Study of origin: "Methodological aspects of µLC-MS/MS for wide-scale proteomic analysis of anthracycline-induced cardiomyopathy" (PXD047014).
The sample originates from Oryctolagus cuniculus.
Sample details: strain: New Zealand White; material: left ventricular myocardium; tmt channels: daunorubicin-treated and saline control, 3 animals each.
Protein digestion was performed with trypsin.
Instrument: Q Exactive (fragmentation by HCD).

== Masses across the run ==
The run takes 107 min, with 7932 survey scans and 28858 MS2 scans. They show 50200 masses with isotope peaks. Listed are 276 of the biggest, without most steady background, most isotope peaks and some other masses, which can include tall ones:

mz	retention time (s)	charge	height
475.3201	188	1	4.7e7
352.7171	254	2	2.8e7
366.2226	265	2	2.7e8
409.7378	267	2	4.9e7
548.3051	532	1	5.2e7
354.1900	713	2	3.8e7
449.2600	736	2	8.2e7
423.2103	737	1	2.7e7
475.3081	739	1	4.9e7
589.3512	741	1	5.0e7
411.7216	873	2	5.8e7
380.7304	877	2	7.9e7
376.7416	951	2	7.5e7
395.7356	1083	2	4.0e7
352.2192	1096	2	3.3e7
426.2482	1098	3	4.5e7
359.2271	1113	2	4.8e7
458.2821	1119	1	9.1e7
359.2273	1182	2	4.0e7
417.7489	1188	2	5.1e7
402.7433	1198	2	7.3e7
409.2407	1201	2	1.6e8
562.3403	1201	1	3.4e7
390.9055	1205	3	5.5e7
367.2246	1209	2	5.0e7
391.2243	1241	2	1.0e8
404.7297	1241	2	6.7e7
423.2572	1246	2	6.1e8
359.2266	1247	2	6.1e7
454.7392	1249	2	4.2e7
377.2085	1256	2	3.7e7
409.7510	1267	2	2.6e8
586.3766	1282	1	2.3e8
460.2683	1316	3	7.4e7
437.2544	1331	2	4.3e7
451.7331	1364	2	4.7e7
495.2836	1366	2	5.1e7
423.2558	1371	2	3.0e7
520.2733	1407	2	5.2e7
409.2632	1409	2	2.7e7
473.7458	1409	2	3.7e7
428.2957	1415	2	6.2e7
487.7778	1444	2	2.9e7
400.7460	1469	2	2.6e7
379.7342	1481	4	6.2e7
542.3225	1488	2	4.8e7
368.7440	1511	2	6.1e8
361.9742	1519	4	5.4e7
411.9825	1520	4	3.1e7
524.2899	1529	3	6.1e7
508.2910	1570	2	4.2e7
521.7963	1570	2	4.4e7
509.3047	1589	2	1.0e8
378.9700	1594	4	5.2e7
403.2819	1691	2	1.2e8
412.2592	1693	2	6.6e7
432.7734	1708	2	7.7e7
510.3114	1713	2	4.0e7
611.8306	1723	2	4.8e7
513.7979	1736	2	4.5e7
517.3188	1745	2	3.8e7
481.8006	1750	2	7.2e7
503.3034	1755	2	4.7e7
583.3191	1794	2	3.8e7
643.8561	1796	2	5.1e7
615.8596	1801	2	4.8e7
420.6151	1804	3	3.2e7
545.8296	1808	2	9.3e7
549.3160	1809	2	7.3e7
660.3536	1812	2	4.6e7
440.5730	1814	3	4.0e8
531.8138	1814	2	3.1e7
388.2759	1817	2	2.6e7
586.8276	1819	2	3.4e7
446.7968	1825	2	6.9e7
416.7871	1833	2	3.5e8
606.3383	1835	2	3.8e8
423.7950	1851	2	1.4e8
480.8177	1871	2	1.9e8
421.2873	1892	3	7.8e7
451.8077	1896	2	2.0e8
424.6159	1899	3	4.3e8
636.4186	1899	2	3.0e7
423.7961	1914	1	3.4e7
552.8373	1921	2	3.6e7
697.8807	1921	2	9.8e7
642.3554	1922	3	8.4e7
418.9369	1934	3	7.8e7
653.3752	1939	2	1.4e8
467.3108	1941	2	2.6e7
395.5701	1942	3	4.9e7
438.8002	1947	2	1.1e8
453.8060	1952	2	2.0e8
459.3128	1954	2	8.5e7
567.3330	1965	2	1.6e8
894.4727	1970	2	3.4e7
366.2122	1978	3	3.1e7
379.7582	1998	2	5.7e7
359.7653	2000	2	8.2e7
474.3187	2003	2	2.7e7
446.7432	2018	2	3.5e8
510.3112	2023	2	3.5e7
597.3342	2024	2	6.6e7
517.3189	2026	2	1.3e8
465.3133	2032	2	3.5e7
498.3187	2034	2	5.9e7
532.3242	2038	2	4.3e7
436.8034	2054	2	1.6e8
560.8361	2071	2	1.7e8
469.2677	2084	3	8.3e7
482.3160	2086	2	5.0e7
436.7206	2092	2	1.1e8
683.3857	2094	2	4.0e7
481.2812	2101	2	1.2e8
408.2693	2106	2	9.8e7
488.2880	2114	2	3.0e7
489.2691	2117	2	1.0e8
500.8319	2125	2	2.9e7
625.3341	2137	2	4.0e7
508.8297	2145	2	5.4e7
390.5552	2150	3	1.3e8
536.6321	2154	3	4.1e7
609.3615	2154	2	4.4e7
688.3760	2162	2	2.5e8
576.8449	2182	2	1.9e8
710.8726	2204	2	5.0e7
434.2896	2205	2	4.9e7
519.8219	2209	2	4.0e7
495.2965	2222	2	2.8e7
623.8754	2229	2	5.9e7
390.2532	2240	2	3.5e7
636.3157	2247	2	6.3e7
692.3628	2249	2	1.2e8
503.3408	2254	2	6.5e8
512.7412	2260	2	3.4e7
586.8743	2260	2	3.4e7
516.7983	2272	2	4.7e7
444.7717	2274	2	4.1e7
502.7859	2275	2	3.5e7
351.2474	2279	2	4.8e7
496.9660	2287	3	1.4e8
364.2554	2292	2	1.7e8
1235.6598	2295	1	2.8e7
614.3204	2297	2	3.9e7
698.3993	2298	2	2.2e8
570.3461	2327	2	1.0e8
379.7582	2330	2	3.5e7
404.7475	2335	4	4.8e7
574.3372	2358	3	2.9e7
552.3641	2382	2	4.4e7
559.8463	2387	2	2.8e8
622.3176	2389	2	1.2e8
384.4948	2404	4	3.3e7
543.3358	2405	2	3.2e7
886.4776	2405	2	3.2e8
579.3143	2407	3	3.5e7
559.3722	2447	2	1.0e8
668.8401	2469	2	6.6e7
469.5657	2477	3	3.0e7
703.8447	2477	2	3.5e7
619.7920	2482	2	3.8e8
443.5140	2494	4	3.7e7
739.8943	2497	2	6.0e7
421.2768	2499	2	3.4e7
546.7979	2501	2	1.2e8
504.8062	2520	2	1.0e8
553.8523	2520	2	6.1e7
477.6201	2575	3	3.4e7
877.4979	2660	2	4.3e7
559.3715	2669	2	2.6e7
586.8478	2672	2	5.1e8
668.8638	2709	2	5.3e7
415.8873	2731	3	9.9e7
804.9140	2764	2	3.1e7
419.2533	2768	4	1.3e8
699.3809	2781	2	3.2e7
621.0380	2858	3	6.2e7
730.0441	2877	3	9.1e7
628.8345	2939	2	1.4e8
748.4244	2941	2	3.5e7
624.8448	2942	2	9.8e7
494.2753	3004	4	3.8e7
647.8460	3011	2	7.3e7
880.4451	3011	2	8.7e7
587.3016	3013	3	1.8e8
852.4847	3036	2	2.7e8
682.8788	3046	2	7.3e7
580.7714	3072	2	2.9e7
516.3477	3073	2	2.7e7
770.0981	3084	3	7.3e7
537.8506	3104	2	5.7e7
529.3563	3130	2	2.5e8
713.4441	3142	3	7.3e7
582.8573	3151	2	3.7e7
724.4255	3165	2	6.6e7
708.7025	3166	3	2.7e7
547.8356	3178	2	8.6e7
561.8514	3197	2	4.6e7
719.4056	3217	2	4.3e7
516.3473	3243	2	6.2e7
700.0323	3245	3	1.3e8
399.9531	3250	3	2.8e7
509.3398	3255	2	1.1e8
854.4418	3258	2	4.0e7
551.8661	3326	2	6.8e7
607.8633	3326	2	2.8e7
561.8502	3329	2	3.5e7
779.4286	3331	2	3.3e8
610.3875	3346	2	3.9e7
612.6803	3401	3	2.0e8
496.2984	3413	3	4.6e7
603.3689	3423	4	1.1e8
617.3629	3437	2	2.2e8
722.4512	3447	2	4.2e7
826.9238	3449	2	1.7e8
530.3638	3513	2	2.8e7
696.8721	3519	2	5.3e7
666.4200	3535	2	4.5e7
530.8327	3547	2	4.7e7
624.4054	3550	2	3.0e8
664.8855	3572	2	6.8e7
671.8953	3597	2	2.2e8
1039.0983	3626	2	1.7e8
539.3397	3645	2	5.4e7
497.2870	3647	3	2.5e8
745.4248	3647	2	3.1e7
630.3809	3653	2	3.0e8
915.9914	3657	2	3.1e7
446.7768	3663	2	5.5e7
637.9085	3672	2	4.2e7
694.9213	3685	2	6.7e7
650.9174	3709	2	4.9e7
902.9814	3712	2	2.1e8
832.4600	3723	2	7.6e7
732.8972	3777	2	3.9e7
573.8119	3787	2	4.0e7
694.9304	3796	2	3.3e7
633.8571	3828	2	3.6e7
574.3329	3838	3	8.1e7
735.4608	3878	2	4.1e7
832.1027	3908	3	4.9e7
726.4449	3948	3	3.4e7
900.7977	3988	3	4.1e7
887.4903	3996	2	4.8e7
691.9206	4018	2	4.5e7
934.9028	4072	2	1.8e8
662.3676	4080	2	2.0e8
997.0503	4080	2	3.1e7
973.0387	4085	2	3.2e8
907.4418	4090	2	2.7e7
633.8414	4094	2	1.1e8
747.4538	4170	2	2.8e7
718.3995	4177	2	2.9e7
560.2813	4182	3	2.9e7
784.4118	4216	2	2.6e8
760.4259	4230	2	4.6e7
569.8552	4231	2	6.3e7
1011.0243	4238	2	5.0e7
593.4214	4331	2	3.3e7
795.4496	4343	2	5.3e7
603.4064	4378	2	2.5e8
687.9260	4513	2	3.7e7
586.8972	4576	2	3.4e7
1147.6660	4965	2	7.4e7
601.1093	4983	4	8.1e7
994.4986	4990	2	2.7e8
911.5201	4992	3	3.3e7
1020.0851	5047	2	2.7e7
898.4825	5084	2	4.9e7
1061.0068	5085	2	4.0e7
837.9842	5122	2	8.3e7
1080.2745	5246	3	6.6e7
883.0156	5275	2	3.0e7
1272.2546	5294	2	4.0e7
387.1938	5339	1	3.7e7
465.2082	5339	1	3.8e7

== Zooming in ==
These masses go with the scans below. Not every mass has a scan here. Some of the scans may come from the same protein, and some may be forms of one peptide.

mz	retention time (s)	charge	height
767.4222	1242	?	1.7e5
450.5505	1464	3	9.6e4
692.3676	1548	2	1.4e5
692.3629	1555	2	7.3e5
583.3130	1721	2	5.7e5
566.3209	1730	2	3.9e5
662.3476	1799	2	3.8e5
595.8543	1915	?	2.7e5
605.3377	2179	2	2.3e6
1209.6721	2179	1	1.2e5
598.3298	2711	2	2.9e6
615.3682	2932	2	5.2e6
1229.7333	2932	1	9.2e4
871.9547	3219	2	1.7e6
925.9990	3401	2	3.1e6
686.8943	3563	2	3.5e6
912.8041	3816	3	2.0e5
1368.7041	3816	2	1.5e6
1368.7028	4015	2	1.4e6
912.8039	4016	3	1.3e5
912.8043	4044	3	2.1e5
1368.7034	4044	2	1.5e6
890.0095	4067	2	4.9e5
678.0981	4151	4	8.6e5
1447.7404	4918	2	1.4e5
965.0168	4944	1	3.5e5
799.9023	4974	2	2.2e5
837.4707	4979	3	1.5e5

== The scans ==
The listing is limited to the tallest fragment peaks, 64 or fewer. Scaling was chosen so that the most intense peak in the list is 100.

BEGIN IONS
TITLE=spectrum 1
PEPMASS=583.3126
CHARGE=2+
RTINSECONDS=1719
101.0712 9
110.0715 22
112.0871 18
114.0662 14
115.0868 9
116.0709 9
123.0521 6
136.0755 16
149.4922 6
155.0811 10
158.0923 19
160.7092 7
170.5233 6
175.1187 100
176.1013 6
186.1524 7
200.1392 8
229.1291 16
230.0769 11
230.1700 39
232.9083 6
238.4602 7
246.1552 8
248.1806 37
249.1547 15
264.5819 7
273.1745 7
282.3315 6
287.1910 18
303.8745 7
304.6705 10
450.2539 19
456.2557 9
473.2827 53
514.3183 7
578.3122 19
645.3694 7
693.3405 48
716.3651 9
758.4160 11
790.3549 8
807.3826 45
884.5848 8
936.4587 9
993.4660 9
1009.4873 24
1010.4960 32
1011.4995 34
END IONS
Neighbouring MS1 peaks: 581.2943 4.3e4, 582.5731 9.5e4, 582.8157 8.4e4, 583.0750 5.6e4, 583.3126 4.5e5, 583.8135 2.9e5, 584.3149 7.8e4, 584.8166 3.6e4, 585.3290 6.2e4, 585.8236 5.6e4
Best match: [TMT6plex]-GYQDNIAR, secure, 99%
Source protein: Desmin (DES, G1SEF9)
Interpreted peaks:
mz,ion
175.1187,y1
246.1552,y2
473.2827,y4
716.3651,y6
287.1910,b1
450.2539,b2
578.3122,b3
693.3405,b4
807.3826,b5
158.0923,y1-NH3
229.1291,y2-NH3
456.2557,y4-NH3
790.3549,b5-NH3
230.0769,internal DN
101.0712,imm(Q)
112.0871,imm(R-NH3)
136.0755,imm(Y)
230.1700,tag ion

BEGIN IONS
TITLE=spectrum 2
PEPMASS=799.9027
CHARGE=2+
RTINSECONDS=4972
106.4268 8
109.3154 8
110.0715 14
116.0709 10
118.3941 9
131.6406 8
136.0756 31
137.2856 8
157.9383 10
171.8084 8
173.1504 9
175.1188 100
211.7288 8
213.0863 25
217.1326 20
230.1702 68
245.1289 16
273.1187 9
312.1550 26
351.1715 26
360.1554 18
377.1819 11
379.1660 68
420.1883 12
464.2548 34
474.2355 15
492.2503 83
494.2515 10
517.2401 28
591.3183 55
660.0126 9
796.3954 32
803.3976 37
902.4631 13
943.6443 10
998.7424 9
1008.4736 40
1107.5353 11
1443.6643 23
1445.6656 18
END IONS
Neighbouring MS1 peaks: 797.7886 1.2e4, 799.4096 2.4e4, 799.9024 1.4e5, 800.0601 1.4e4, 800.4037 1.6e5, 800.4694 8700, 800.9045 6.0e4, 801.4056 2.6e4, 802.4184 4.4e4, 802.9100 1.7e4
Best match: [TMT6plex]-C[Methylthio]LVPDVYPFDR, probable, 85% / anything else, outside chance, 15%
Source protein: Vascular cell adhesion protein 1 (VCAM1, G1T1S9)
Interpreted peaks:
mz,ion
175.1188,y1
796.3954,y6
1008.4736,y8
1107.5353,y9
379.1660,b1
492.2503,b2
591.3183,b3
803.3976,b5
902.4631,b6
273.1187,y2-NH3
420.1883,y3-NH3
517.2401,y4-NH3
474.2355,b2-H2O
351.1715,a1
464.2548,a2
213.0863,internal PD
217.1326,internal PF-CO
245.1289,internal PF
312.1550,internal VPD
360.1554,internal PFD
136.0756,imm(Y)
230.1702,tag ion

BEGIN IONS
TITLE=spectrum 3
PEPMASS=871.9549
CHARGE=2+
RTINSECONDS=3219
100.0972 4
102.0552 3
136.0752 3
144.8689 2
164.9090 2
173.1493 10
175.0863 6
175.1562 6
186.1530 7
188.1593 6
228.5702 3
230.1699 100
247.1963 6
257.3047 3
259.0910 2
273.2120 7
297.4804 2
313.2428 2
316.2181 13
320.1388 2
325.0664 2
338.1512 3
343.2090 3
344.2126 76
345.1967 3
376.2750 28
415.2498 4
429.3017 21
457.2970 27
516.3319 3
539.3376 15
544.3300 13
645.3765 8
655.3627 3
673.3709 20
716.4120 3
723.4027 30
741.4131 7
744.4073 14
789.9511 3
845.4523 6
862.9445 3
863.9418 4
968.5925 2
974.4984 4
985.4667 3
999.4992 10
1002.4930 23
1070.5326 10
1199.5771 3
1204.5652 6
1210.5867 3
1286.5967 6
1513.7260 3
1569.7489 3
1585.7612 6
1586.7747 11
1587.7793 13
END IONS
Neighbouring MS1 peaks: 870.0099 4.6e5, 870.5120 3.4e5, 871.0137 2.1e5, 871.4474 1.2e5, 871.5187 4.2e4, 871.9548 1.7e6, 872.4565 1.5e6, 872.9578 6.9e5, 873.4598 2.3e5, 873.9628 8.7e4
Best match: [TMT6plex]-NISEAEEW[Oxidation]YK[TMT6plex], probable, 90%
Source protein: Desmin (DES, G1SEF9)
Interpreted peaks:
mz,ion
376.2750,y1
539.3376,y2
741.4131,y3
999.4992,y5
1070.5326,y6
1199.5771,y7
1286.5967,y8
344.2126,b1
457.2970,b2
544.3300,b3
673.3709,b4
744.4073,b5
1002.4930,b7
1204.5652,b8
723.4027,y3-H2O
655.3627,b4-H2O
985.4667,b7-NH3
316.2181,a1
429.3017,a2
516.3319,a3
645.3765,a4
716.4120,a5
974.4984,a7
862.9445,prec-H2O²⁺
259.0910,internal EE
102.0552,imm(E)
136.0752,imm(Y)
230.1699,tag ion

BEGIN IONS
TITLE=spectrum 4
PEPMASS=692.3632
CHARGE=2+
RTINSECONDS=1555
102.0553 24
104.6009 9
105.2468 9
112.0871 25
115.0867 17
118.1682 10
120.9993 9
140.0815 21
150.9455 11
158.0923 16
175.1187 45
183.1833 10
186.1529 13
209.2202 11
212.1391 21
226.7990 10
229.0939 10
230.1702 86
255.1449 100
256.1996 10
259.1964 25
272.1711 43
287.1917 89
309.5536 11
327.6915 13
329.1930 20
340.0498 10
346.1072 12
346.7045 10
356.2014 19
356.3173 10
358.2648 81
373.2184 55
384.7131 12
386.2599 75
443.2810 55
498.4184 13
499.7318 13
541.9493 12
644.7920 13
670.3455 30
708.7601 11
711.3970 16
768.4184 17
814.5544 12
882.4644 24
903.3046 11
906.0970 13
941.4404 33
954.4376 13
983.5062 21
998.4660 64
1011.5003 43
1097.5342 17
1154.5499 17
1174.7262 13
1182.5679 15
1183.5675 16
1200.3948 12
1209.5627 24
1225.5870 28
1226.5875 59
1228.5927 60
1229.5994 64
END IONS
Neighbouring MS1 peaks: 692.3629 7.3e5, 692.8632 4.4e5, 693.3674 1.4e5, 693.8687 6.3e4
Best match: [TMT6plex]-GVGPGGGGGGETPR, secure, 99%
Source protein: Transmembrane protein 245 (TMEM245, G1TSP4)
Interpreted peaks:
mz,ion
175.1187,y1
272.1711,y2
373.2184,y3
941.4404,y11
998.4660,y12
499.7318,y12²⁺
1097.5342,y13
287.1917,b1
386.2599,b2
443.2810,b3
711.3970,b7
768.4184,b8
882.4644,b10
1011.5003,b11
158.0923,y1-NH3
255.1449,y2-NH3
259.1964,a1
358.2648,a2
983.5062,a11
229.0939,internal GGGG
102.0553,imm(E)
112.0871,imm(R-NH3)
230.1702,tag ion

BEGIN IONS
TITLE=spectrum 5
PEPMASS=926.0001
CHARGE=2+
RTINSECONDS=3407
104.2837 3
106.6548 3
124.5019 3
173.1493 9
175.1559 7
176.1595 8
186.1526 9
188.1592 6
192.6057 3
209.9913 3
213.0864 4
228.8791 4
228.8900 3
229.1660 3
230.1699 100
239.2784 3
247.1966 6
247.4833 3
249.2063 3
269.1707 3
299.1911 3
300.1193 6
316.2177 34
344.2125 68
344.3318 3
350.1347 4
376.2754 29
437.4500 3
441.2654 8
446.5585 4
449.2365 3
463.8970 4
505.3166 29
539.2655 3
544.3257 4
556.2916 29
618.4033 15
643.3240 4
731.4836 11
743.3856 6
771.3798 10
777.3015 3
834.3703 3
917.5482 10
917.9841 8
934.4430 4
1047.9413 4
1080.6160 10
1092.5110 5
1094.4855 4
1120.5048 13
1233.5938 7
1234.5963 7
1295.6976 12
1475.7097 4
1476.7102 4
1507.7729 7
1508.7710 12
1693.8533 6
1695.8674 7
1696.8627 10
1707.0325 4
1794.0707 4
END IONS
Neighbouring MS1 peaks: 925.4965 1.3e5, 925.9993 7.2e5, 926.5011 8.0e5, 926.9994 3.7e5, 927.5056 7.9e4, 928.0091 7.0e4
Best match: [TMT6plex]-NPDSQYGELIEK[TMT6plex], secure, 99%
Source protein: UMP-CMP kinase (CMPK1, G1T398)
Interpreted peaks:
mz,ion
376.2754,y1
505.3166,y2
618.4033,y3
731.4836,y4
917.5482,y6
1080.6160,y7
1295.6976,y9
1507.7729,y11
344.2125,b1
441.2654,b2
556.2916,b3
643.3240,b4
771.3798,b5
934.4430,b6
1120.5048,b8
1233.5938,b9
1475.7097,b11
539.2655,b3-NH3
316.2177,a1
743.3856,a5
1092.5110,a8
213.0864,internal PD
300.1193,internal PDS
350.1347,internal YGE
230.1699,tag ion
1234.5963,b9 M+1
1476.7102,b11 M+1
1508.7710,y11 M+1

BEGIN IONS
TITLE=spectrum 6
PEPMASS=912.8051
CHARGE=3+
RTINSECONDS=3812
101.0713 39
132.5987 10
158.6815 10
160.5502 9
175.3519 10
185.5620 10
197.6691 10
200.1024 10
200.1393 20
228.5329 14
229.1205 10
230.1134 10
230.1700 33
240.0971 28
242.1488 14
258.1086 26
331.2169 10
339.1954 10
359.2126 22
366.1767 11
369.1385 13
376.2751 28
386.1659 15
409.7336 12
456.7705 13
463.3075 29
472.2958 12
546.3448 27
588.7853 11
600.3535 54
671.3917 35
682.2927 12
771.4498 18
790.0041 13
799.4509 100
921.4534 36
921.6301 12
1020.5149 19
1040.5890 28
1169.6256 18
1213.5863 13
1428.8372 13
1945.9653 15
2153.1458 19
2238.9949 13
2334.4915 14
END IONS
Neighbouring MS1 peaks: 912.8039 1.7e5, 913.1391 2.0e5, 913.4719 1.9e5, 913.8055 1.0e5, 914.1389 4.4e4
Best match: [TMT6plex]-ELQAQLQEQQVQVEM[Oxidation]DMSK[TMT6plex], favoured, 65% / [TMT6plex]-ELQAQLQEQQVQVEMDM[Oxidation]SK[TMT6plex], outside chance, 35%
The peaks do not settle the modification site.
Source protein: Desmin (DES, G1SEF9)
Interpreted peaks for the leading candidate:
mz,ion
376.2751,y1
463.3075,y2
359.2126,b1
472.2958,b2
600.3535,b3
671.3917,b4
799.4509,b5
1040.5890,b7
1169.6256,b8
921.4534,y6-CH4SO
1020.5149,y7-CH4SO
331.2169,a1
771.4498,a5
386.1659,internal QEQ
101.0713,imm(Q)
230.1700,tag ion

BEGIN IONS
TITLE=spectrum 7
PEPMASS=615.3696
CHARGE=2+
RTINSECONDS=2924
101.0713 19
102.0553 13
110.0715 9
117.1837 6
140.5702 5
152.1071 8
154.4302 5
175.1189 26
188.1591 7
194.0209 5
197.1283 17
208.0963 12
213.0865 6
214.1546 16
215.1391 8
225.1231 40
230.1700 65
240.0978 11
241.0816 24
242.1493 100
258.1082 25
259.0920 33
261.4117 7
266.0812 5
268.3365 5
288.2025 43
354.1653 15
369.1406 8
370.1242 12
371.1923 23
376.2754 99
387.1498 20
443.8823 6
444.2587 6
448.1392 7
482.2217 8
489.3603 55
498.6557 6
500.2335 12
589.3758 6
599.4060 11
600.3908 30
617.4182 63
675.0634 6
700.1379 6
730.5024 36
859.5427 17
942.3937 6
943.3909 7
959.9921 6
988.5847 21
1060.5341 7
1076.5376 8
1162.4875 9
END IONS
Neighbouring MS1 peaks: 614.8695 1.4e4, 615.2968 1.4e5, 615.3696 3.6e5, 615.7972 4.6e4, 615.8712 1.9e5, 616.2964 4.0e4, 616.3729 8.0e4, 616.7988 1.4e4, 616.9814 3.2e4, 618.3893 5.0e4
Best match: LQEEIQLK[TMT6plex], secure, 99%
Source protein: Desmin (DES, G1SEF9)
Interpreted peaks:
mz,ion
376.2754,y1
489.3603,y2
617.4182,y3
730.5024,y4
859.5427,y5
988.5847,y6
242.1493,b2
371.1923,b3
500.2335,b4
599.4060,y3-H2O
600.3908,y3-NH3
225.1231,b2-NH3
354.1653,b3-NH3
482.2217,b4-H2O
214.1546,a2
240.0978,internal QE-H2O
241.0816,internal EE-H2O
258.1082,internal QE
259.0920,internal EE
369.1406,internal QEE-H2O
387.1498,internal QEE
101.0713,imm(Q)
102.0553,imm(E)
230.1700,tag ion

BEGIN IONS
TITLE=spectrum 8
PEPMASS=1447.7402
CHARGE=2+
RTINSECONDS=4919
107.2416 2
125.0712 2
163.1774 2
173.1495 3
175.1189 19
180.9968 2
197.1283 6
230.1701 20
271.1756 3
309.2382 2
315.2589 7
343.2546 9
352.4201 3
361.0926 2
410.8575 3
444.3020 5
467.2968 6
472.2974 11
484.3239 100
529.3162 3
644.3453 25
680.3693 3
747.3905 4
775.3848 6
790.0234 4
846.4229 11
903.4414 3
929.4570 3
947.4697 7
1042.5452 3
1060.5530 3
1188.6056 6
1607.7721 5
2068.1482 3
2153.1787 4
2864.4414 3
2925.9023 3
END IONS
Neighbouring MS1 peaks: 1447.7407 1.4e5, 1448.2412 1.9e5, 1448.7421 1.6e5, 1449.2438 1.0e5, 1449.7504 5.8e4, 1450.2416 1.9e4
Best match: [TMT6plex]-LEGDMATIQVYEETSGVSVGDPVLR, secure, 99%
Source protein: V-type proton ATPase catalytic subunit A (ATP6V1A, G1SR29)
Interpreted peaks:
mz,ion
175.1189,y1
484.3239,y4
343.2546,b1
472.2974,b2
529.3162,b3
644.3453,b4
775.3848,b5
846.4229,b6
947.4697,b7
1060.5530,b8
1188.6056,b9
271.1756,y2-NH3
467.2968,y4-NH3
929.4570,b7-H2O
1042.5452,b8-H2O
315.2589,a1
444.3020,a2
747.3905,a5
197.1283,internal PV
230.1701,tag ion

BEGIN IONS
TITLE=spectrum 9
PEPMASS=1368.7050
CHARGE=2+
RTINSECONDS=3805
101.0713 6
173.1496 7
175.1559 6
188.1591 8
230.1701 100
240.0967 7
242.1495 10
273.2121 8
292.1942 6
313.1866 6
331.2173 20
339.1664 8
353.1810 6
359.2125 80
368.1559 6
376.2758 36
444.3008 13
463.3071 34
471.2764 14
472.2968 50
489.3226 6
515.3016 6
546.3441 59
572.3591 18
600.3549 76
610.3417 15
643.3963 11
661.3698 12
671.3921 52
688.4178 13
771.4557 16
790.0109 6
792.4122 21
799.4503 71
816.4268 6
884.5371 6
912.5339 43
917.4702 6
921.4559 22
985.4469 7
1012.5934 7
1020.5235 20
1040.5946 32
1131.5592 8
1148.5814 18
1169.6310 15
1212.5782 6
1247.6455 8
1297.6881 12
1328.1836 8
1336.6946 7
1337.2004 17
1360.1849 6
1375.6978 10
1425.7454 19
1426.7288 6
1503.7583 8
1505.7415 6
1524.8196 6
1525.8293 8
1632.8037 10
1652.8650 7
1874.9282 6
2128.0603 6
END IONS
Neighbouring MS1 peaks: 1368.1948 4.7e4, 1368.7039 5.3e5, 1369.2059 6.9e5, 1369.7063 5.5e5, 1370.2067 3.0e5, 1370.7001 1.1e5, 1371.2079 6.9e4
Best match: [TMT6plex]-ELQAQLQEQQVQVEMDM[Oxidation]SK[TMT6plex], secure, 98%
Source protein: Desmin (DES, G1SEF9)
Interpreted peaks:
mz,ion
376.2758,y1
463.3071,y2
610.3417,y3
985.4469,y6
1212.5782,y8
359.2125,b1
472.2968,b2
600.3549,b3
671.3921,b4
799.4503,b5
912.5339,b6
1040.5946,b7
1169.6310,b8
1297.6881,b9
1425.7454,b10
1524.8196,b11
1652.8650,b12
546.3441,y3-CH4SO
661.3698,y4-CH4SO
792.4122,y5-CH4SO
921.4559,y6-CH4SO
1020.5235,y7-CH4SO
1148.5814,y8-CH4SO
1247.6455,y9-CH4SO
1375.6978,y10-CH4SO
1503.7583,y11-CH4SO
1632.8037,y12-CH4SO
331.2173,a1
444.3008,a2
572.3591,a3
643.3963,a4
771.4557,a5
884.5371,a6
1012.5934,a7
1336.6946,prec-CH4SO²⁺
1360.1849,prec-NH3²⁺
242.1495,internal LQ
313.1866,internal LQA
101.0713,imm(Q)
230.1701,tag ion
1337.2004,prec-CH4SO²⁺ M+1
1525.8293,b11 M+1

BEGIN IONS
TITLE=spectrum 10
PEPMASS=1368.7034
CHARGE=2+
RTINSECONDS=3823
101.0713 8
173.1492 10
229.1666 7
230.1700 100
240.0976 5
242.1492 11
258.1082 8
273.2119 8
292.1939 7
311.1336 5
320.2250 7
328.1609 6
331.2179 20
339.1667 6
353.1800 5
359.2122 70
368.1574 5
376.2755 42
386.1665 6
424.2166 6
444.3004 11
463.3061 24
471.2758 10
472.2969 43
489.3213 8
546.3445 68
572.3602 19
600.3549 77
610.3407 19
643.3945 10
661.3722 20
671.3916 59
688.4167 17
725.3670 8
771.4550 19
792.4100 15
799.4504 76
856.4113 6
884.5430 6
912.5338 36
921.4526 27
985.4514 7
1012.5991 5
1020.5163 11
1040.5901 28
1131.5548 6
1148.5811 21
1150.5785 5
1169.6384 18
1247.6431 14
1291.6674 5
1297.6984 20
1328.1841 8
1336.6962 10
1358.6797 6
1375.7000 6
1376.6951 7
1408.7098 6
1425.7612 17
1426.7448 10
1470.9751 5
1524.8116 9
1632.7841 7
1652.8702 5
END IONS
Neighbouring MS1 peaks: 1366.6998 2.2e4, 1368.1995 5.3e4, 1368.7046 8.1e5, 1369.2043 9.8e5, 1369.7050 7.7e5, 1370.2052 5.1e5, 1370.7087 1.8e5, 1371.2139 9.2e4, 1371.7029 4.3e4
Same precursor as scan 9 and at about the same time. Shared peaks include that scan's b9, b10, b11, b12, y1, y2, y3 and y6.
Best match: [TMT6plex]-ELQAQLQEQQVQVEMDM[Oxidation]SK[TMT6plex], secure, 99%
Source protein: Desmin (DES, G1SEF9)
Interpreted peaks:
mz,ion
376.2755,y1
463.3061,y2
610.3407,y3
725.3670,y4
856.4113,y5
985.4514,y6
359.2122,b1
472.2969,b2
600.3549,b3
671.3916,b4
799.4504,b5
912.5338,b6
1040.5901,b7
1169.6384,b8
1297.6984,b9
1425.7612,b10
1524.8116,b11
1652.8702,b12
546.3445,y3-CH4SO
661.3722,y4-CH4SO
792.4100,y5-CH4SO
921.4526,y6-CH4SO
1020.5163,y7-CH4SO
1148.5811,y8-CH4SO
1247.6431,y9-CH4SO
1375.7000,y10-CH4SO
1408.7098,b10-NH3
331.2179,a1
444.3004,a2
572.3602,a3
643.3945,a4
771.4550,a5
884.5430,a6
1012.5991,a7
1336.6962,prec-CH4SO²⁺
240.0976,internal QE-H2O
242.1492,internal LQ
258.1082,internal QE
328.1609,internal QAQ
368.1574,internal QEQ-H2O
386.1665,internal QEQ
101.0713,imm(Q)
230.1700,tag ion
1376.6951,y10-CH4SO M+1

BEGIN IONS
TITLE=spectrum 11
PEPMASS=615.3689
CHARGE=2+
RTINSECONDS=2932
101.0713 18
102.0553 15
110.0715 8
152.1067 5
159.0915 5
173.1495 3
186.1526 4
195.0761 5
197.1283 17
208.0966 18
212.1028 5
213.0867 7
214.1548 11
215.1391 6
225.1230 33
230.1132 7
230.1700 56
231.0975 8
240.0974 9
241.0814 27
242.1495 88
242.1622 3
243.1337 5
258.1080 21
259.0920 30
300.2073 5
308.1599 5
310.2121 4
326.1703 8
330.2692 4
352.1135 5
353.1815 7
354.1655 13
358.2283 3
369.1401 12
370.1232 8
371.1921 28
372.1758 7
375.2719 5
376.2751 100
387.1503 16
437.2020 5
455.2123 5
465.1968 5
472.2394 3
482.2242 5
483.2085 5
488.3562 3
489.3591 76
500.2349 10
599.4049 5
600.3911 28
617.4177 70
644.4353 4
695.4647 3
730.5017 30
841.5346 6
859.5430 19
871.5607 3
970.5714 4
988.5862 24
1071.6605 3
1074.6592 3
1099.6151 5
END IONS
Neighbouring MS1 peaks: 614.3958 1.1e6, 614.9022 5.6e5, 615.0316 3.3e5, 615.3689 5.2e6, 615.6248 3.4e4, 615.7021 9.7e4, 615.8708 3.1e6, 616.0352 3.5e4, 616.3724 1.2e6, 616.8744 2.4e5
The same precursor as scan 7 and at about the same time. Shared peaks include that scan's b3, b4, y1, y2, y3, y4, y5 and y6.
Best match: LQEEIQLK[TMT6plex], secure, 99%
Source protein: Desmin (DES, G1SEF9)
Interpreted peaks:
mz,ion
376.2751,y1
489.3591,y2
617.4177,y3
730.5017,y4
859.5430,y5
988.5862,y6
242.1495,b2
371.1921,b3
500.2349,b4
599.4049,y3-H2O
600.3911,y3-NH3
841.5346,y5-H2O
970.5714,y6-H2O
1099.6151,y7-NH3
225.1230,b2-NH3
353.1815,b3-H2O
354.1655,b3-NH3
482.2242,b4-H2O
483.2085,b4-NH3
214.1548,a2
472.2394,a4
215.1391,internal EI-CO
230.1132,internal QE-CO
231.0975,internal EE-CO
240.0974,internal QE-H2O
241.0814,internal EE-H2O
243.1337,internal EI
258.1080,internal QE
259.0920,internal EE
369.1401,internal QEE-H2O
372.1758,internal EEI
387.1503,internal QEE
101.0713,imm(Q)
102.0553,imm(E)
230.1700,tag ion

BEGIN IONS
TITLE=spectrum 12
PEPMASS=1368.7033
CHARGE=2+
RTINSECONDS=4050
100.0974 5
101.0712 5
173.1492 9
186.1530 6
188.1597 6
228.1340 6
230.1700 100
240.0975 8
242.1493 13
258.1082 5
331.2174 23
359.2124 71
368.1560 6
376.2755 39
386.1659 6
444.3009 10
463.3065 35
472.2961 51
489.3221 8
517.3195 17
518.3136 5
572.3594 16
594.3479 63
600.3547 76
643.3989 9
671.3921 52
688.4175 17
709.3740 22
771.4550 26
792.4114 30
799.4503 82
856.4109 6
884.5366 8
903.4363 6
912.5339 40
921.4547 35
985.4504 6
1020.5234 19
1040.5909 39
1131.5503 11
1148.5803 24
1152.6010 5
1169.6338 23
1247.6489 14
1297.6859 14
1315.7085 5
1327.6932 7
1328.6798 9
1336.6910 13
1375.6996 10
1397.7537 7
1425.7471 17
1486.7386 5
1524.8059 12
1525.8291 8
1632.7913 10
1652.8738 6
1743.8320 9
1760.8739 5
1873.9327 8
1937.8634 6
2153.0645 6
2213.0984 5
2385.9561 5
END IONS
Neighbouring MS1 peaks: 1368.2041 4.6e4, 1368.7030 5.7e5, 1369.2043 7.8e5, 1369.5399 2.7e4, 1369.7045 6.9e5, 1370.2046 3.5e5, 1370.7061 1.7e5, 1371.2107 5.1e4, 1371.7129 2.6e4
Same precursor as scan 10, but 4 min later. A modification may sit on another residue here, which would move the fragments between the two sites. Shared peaks include that scan's b9, b10, b11, b12, y1, y2, y5 and y6.
Best match: [TMT6plex]-ELQAQLQEQQVQVEM[Oxidation]DMSK[TMT6plex], secure, 99%
Source protein: Desmin (DES, G1SEF9)
Interpreted peaks:
mz,ion
376.2755,y1
463.3065,y2
594.3479,y3
709.3740,y4
856.4109,y5
985.4504,y6
359.2124,b1
472.2961,b2
600.3547,b3
671.3921,b4
799.4503,b5
912.5339,b6
1040.5909,b7
1169.6338,b8
1297.6859,b9
1425.7471,b10
1524.8059,b11
1652.8738,b12
792.4114,y5-CH4SO
921.4547,y6-CH4SO
1020.5234,y7-CH4SO
1148.5803,y8-CH4SO
1247.6489,y9-CH4SO
1375.6996,y10-CH4SO
1760.8739,y13-CH4SO
1152.6010,b8-NH3
331.2174,a1
444.3009,a2
572.3594,a3
643.3989,a4
771.4550,a5
884.5366,a6
1397.7537,a10
1336.6910,prec-CH4SO²⁺
228.1340,internal QV
240.0975,internal QE-H2O
242.1493,internal LQ
258.1082,internal QE
368.1560,internal QEQ-H2O
386.1659,internal QEQ
101.0712,imm(Q)
230.1700,tag ion

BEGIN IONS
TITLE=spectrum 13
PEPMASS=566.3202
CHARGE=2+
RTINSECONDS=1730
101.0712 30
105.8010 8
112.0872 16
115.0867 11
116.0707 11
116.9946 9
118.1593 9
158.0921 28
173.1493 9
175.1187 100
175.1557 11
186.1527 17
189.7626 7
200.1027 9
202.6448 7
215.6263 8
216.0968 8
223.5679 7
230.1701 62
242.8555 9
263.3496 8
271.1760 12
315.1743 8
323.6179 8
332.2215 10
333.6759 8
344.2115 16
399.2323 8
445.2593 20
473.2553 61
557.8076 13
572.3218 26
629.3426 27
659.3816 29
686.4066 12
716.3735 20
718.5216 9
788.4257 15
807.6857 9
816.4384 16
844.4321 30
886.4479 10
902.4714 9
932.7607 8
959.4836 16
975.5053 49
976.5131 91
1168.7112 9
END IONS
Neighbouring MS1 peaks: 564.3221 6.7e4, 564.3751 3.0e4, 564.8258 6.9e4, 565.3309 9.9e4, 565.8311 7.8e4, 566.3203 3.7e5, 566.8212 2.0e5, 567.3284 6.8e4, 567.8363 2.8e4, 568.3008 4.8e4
Best match: [TMT6plex]-NEVGSQLR, secure, 99%
Source protein: Vascular cell adhesion protein 1 (VCAM1, G1T1S9)
Interpreted peaks:
mz,ion
175.1187,y1
659.3816,y6
788.4257,y7
344.2115,b1
473.2553,b2
572.3218,b3
629.3426,b4
716.3735,b5
844.4321,b6
158.0921,y1-NH3
271.1760,y2-NH3
399.2323,y3-NH3
445.2593,a2
816.4384,a6
557.8076,prec-NH3²⁺
216.0968,internal SQ
101.0712,imm(Q)
112.0872,imm(R-NH3)
230.1701,tag ion

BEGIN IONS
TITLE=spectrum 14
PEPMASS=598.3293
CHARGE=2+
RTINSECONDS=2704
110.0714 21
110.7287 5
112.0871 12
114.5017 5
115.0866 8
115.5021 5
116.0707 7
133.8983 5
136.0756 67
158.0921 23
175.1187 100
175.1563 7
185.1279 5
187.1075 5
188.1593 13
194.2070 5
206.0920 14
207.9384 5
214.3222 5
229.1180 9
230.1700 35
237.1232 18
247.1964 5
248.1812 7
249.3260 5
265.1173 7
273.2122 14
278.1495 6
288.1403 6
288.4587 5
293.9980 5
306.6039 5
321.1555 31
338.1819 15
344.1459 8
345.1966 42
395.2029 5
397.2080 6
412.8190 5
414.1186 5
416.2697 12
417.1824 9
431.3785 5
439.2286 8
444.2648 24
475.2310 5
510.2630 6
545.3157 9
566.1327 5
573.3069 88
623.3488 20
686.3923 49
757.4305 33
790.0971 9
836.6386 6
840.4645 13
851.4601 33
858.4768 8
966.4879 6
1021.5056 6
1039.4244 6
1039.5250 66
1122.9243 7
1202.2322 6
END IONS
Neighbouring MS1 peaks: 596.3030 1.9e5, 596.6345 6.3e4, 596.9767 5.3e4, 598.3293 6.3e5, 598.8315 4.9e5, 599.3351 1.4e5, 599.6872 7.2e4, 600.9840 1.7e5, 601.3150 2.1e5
Best match: [TMT6plex]-DVEIATYR, secure, 99%
Source protein: Desmin (DES, G1SEF9)
Interpreted peaks:
mz,ion
175.1187,y1
338.1819,y2
439.2286,y3
510.2630,y4
623.3488,y5
851.4601,y7
345.1966,b1
444.2648,b2
573.3069,b3
686.3923,b4
757.4305,b5
858.4768,b6
158.0921,y1-NH3
321.1555,y2-NH3
840.4645,b6-H2O
416.2697,a2
545.3157,a3
185.1279,internal IA
229.1180,internal VE
237.1232,internal TY-CO
265.1173,internal TY
112.0871,imm(R-NH3)
136.0756,imm(Y)
230.1700,tag ion

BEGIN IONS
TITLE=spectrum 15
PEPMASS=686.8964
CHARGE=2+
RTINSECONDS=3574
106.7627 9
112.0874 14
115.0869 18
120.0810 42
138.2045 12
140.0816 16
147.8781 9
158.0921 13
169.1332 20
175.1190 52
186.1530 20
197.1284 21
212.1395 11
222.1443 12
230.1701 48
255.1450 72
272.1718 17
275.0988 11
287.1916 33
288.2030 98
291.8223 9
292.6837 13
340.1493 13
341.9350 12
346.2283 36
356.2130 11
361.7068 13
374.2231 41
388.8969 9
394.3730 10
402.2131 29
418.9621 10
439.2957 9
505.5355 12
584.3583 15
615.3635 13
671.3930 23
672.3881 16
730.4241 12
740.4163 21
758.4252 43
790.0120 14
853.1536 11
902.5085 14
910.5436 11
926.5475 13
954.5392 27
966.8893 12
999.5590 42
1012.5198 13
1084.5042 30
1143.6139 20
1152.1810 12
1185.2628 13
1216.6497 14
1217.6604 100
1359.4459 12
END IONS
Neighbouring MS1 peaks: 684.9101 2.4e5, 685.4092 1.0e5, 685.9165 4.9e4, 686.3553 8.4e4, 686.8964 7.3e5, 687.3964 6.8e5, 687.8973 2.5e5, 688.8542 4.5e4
Best match: [TMT6plex]-GSPLSSPVFPR, secure, 99%
Source protein: Desmin (DES, G1SEF9)
Interpreted peaks:
mz,ion
175.1190,y1
272.1718,y2
615.3635,y5
902.5085,y8
999.5590,y9
287.1916,b1
374.2231,b2
584.3583,b4
671.3930,b5
758.4252,b6
954.5392,b8
158.0921,y1-NH3
255.1450,y2-NH3
402.2131,y3-NH3
356.2130,b2-H2O
740.4163,b6-H2O
346.2283,a2
730.4241,a6
926.5475,a8
169.1332,internal PV-CO
197.1284,internal PV
112.0874,imm(R-NH3)
120.0810,imm(F)
230.1701,tag ion

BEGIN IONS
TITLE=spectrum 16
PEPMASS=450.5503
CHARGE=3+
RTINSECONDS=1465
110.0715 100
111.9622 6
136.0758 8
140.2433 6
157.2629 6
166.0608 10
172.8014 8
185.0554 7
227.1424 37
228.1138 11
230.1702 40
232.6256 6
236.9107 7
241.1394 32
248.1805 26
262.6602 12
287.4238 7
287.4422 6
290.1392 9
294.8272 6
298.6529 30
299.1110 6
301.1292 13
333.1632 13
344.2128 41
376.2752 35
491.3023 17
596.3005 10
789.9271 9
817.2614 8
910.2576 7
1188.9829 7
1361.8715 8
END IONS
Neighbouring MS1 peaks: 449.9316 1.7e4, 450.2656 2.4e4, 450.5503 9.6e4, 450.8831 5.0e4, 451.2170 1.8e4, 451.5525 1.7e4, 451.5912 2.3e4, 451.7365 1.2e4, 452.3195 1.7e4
Best match: [TMT6plex]-NHDNC[Methylthio]DK[TMT6plex], probable, 95%
Source protein: Syntaxin-binding protein 3 (STXBP3, G1SIS2)
Interpreted peaks:
mz,ion
376.2752,y1
491.3023,y2
344.2128,b1
241.1394,b2²⁺
596.3005,b3
298.6529,b3²⁺
232.6256,b2-NH3²⁺
290.1392,b3-NH3²⁺
110.0715,imm(H)
230.1702,tag ion

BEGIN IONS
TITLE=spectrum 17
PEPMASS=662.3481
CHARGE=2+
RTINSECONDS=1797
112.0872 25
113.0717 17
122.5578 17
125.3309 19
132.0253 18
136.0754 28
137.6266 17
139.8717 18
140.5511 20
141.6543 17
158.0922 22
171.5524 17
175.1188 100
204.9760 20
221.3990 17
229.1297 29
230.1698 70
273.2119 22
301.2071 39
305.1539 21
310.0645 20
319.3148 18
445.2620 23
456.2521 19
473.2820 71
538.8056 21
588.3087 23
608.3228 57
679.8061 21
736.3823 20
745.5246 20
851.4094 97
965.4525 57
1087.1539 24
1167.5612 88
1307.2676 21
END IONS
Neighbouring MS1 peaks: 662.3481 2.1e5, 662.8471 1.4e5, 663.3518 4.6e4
Compared with scan 1, this peptide measures about 158.07 Da heavier. The peaks in common include that scan's y1 and y4. Shifted by that mass: that scan's b1 to 445.2620 (b3 here), b2 to 608.3228 (b4 here), b3 to 736.3823 (b5 here), b4 to 851.4094 (b6 here), b5 to 965.4525 (b7 here).
Best match: [TMT6plex]-ASGYQDNIAR, secure, 99%
Source protein: Desmin (DES, G1SEF9)
Interpreted peaks:
mz,ion
175.1188,y1
473.2820,y4
588.3087,y5
301.2071,b1
445.2620,b3
608.3228,b4
736.3823,b5
851.4094,b6
965.4525,b7
158.0922,y1-NH3
229.1297,y2-NH3
456.2521,y4-NH3
273.2119,a1
112.0872,imm(R-NH3)
136.0754,imm(Y)
230.1698,tag ion

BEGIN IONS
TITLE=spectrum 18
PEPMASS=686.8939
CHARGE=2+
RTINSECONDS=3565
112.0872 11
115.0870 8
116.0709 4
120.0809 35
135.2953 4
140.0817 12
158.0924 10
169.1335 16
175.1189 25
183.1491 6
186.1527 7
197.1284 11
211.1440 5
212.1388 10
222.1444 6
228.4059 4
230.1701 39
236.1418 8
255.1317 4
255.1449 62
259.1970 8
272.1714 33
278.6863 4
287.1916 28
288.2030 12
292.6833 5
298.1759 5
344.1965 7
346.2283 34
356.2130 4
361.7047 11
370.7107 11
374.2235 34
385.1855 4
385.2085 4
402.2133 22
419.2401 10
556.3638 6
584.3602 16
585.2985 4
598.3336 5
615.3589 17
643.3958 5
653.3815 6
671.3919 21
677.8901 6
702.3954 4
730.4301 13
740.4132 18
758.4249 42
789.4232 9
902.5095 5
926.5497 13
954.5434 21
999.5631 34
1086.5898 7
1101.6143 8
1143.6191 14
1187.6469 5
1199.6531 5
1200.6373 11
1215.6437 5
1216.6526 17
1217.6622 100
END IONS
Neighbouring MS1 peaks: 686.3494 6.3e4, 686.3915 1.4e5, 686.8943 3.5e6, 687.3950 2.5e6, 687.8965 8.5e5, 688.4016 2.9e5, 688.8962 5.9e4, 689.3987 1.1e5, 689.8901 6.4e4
Same precursor as scan 15 and at about the same time. The peaks in common include that scan's b5, b6, b8, y1, y2, y5, y8 and y9.
Best match: [TMT6plex]-GSPLSSPVFPR, secure, 99%
Source protein: Desmin (DES, G1SEF9)
Interpreted peaks:
mz,ion
175.1189,y1
272.1714,y2
419.2401,y3
615.3589,y5
702.3954,y6
789.4232,y7
902.5095,y8
999.5631,y9
1086.5898,y10
287.1916,b1
374.2235,b2
584.3602,b4
671.3919,b5
758.4249,b6
954.5434,b8
1101.6143,b9
158.0924,y1-NH3
255.1449,y2-NH3
402.2133,y3-NH3
598.3336,y5-NH3
356.2130,b2-H2O
653.3815,b5-H2O
740.4132,b6-H2O
259.1970,a1
346.2283,a2
556.3638,a4
643.3958,a5
730.4301,a6
926.5497,a8
677.8901,prec-H2O²⁺
169.1335,internal PV-CO
183.1491,internal PL-CO
197.1284,internal PV
211.1440,internal PL
298.1759,internal SPL
344.1965,internal PVF
385.2085,internal SPLS
112.0872,imm(R-NH3)
120.0809,imm(F)
230.1701,tag ion

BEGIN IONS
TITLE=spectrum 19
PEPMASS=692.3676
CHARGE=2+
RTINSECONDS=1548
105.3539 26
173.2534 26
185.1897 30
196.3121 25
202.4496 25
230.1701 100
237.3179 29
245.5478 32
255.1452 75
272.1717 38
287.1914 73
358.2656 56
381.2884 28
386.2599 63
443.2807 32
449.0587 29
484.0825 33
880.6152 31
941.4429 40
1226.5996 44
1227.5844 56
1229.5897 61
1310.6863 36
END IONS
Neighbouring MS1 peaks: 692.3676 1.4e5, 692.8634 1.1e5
Same precursor as scan 4 and at about the same time. Recurring here: that scan's b1, b2, b3, y2 and y11.
Best match: [TMT6plex]-GVGPGGGGGGETPR, probable, 90%
Source protein: Transmembrane protein 245 (TMEM245, G1TSP4)
Interpreted peaks:
mz,ion
272.1717,y2
941.4429,y11
287.1914,b1
386.2599,b2
443.2807,b3
255.1452,y2-NH3
358.2656,a2
230.1701,tag ion

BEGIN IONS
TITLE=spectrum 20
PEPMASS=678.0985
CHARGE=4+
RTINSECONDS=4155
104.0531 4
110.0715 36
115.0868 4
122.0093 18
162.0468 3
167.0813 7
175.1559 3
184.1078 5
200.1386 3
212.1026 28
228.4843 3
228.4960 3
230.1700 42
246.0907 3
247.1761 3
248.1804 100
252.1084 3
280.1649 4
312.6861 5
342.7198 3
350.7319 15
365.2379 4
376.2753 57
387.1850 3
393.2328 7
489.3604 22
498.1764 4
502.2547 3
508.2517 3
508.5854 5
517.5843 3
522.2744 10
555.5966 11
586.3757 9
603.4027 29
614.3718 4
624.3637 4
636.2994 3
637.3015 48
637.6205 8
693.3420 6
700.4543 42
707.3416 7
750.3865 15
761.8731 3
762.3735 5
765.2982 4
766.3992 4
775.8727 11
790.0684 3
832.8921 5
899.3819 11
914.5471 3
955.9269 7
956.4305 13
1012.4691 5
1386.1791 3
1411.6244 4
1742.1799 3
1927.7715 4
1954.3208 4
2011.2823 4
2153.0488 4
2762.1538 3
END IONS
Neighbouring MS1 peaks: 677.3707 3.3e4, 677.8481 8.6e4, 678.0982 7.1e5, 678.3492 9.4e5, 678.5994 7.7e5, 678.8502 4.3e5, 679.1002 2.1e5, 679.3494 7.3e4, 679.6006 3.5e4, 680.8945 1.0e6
Best match: [TMT6plex]-YSSC[Methylthio]STIFLDDSTVSQPNLK[TMT6plex], favoured, 75% / anything else, outside chance, 25%
Source protein: Cyclin Y (CCNY, G1TSV3), if the peptide is right
Interpreted peaks:
mz,ion
376.2753,y1
489.3604,y2
603.4027,y3
700.4543,y4
350.7319,y4²⁺
393.2328,b1
586.3757,y3-NH3
365.2379,a1
230.1700,tag ion

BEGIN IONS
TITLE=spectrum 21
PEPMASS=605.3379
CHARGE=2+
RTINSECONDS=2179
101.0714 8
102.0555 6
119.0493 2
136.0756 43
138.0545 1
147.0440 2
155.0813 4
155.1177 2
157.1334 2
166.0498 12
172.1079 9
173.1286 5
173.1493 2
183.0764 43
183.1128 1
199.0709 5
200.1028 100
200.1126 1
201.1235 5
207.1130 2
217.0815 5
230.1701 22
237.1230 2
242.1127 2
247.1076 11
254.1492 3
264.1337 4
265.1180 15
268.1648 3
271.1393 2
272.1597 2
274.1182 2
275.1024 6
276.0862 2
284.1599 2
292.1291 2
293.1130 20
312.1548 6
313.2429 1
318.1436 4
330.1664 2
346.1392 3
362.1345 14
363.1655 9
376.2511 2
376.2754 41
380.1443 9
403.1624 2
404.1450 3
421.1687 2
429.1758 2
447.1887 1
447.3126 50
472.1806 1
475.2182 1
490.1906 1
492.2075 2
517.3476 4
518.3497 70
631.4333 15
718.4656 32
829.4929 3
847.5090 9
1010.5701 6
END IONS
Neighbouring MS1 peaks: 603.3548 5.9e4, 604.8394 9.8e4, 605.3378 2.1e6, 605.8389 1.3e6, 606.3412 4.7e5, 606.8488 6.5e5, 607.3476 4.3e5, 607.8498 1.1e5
Best match: AQYESIAAK[TMT6plex], secure, 99%
Source protein: Desmin (DES, G1SEF9)
Interpreted peaks:
mz,ion
376.2754,y1
447.3126,y2
518.3497,y3
631.4333,y4
718.4656,y5
847.5090,y6
1010.5701,y7
200.1028,b2
363.1655,b3
492.2075,b4
829.4929,y6-H2O
183.0764,b2-NH3
346.1392,b3-NH3
172.1079,a2
173.1286,internal SI-CO
183.1128,internal SI-H2O
199.0709,internal ES-H2O
201.1235,internal SI
217.0815,internal ES
254.1492,internal SIA-H2O
264.1337,internal QY-CO
265.1180,internal YE-CO
272.1597,internal SIA
275.1024,internal YE-H2O
292.1291,internal QY
293.1130,internal YE
312.1548,internal ESI-H2O
330.1664,internal ESI
362.1345,internal YES-H2O
380.1443,internal YES
403.1624,internal QYE-H2O
421.1687,internal QYE
101.0714,imm(Q)
102.0555,imm(E)
136.0756,imm(Y)
230.1701,tag ion

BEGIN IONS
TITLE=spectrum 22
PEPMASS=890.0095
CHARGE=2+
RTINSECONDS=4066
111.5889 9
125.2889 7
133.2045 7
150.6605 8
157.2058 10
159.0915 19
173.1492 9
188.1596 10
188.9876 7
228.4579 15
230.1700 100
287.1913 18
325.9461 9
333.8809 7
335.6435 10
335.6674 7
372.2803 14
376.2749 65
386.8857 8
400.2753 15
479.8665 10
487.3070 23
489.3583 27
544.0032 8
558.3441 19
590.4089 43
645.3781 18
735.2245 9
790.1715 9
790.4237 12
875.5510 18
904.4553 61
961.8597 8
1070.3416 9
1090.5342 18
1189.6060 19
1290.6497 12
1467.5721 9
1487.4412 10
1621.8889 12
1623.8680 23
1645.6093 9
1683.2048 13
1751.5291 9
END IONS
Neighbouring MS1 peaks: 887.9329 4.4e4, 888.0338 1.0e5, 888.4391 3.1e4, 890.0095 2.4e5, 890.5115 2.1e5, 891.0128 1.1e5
Best match: [TMT6plex]-GLSASGSDWVTIK[TMT6plex], secure, 99%
Source protein: Prolyl endopeptidase (PREP, A0A5F9D2C7)
Interpreted peaks:
mz,ion
376.2749,y1
489.3583,y2
590.4089,y3
875.5510,y5
287.1913,b1
400.2753,b2
487.3070,b3
558.3441,b4
645.3781,b5
904.4553,b8
1090.5342,b9
1189.6060,b10
1290.6497,b11
372.2803,a2
159.0915,imm(W)
230.1700,tag ion

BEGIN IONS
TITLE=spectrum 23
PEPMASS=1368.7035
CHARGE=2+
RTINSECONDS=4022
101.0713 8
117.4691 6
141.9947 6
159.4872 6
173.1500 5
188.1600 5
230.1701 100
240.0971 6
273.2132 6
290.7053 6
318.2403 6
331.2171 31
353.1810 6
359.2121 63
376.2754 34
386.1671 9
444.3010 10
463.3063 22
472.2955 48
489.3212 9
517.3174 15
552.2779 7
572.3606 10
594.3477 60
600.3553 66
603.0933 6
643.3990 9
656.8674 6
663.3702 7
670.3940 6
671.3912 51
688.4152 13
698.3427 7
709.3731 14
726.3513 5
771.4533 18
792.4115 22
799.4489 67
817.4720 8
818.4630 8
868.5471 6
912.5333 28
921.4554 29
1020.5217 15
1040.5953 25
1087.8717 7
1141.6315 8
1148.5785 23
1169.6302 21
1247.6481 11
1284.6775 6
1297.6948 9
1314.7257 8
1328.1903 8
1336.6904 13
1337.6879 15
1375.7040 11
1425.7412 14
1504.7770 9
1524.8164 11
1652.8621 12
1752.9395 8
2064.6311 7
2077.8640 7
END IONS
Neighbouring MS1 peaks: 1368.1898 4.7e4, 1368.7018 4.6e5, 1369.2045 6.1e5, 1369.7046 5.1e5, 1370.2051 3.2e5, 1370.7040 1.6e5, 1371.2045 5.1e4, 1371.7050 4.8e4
Same precursor as scan 10, but 3 min later. A modification may sit on another residue here, which would move the fragments between the two sites. Shared peaks include scan 10's b7, b8, b9, b10, b11, b12, y1 and y2.
Best match: [TMT6plex]-ELQAQLQEQQVQVEM[Oxidation]DMSK[TMT6plex], secure, 99%
Source protein: Desmin (DES, G1SEF9)
Interpreted peaks:
mz,ion
376.2754,y1
463.3063,y2
594.3477,y3
709.3731,y4
359.2121,b1
472.2955,b2
600.3553,b3
671.3912,b4
799.4489,b5
912.5333,b6
1040.5953,b7
1169.6302,b8
1297.6948,b9
1425.7412,b10
1524.8164,b11
1652.8621,b12
792.4115,y5-CH4SO
921.4554,y6-CH4SO
1020.5217,y7-CH4SO
1148.5785,y8-CH4SO
1247.6481,y9-CH4SO
1375.7040,y10-CH4SO
331.2171,a1
444.3010,a2
572.3606,a3
643.3990,a4
771.4533,a5
1141.6315,a8
1336.6904,prec-CH4SO²⁺
386.1671,internal QEQ
101.0713,imm(Q)
230.1701,tag ion

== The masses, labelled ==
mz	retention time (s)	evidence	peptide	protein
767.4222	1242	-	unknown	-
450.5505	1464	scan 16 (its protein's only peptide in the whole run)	[TMT6plex]-NHDNC[Methylthio]DK[TMT6plex]	STXBP3 (rests on one peptide)
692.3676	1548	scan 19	[TMT6plex]-GVGPGGGGGGETPR	TMEM245
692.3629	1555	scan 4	[TMT6plex]-GVGPGGGGGGETPR	TMEM245
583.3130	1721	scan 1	[TMT6plex]-GYQDNIAR	DES
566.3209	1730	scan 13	[TMT6plex]-NEVGSQLR	VCAM1
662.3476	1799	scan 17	[TMT6plex]-ASGYQDNIAR	DES
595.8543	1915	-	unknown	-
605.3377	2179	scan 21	AQYESIAAK[TMT6plex]	DES
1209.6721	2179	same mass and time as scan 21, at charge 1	AQYESIAAK[TMT6plex]	DES
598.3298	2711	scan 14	[TMT6plex]-DVEIATYR	DES
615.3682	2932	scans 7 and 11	LQEEIQLK[TMT6plex]	DES
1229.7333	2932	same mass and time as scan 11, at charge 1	LQEEIQLK[TMT6plex]	DES
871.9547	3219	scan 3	[TMT6plex]-NISEAEEW[Oxidation]YK[TMT6plex]	DES
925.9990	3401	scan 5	[TMT6plex]-NPDSQYGELIEK[TMT6plex]	CMPK1
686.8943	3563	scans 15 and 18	[TMT6plex]-GSPLSSPVFPR	DES
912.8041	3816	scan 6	[TMT6plex]-ELQAQLQEQQVQVEM[Oxidation]DMSK[TMT6plex] (site uncertain)	DES
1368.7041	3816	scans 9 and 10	[TMT6plex]-ELQAQLQEQQVQVEMDM[Oxidation]SK[TMT6plex]	DES
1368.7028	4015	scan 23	[TMT6plex]-ELQAQLQEQQVQVEM[Oxidation]DMSK[TMT6plex]	DES
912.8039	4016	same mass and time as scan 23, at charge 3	[TMT6plex]-ELQAQLQEQQVQVEM[Oxidation]DMSK[TMT6plex]	DES
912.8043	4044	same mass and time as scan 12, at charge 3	[TMT6plex]-ELQAQLQEQQVQVEM[Oxidation]DMSK[TMT6plex]	DES
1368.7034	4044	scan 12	[TMT6plex]-ELQAQLQEQQVQVEM[Oxidation]DMSK[TMT6plex]	DES
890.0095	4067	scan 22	[TMT6plex]-GLSASGSDWVTIK[TMT6plex]	PREP
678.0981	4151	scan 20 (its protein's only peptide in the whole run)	[TMT6plex]-YSSC[Methylthio]STIFLDDSTVSQPNLK[TMT6plex] (uncertain)	CCNY, if the peptide is right (rests on one peptide)
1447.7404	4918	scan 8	[TMT6plex]-LEGDMATIQVYEETSGVSVGDPVLR	ATP6V1A
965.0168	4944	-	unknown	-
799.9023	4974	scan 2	[TMT6plex]-C[Methylthio]LVPDVYPFDR	VCAM1
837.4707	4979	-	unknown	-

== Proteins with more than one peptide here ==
- Scans 1, 3, 6, 7, 9, 10, 11, 12, 14, 15, 17, 18, 21 and 23: 8 peptides of Desmin (DES, G1SEF9). These scans cover residues 71-81, 237-244, 292-310, 322-340, 403-412 and 442-449 of its 513 residues.
- Scans 2 and 13: 2 peptides of Vascular cell adhesion protein 1 (VCAM1, G1T1S9). These scans cover residues 137-147 and 672-679 of its 828 residues.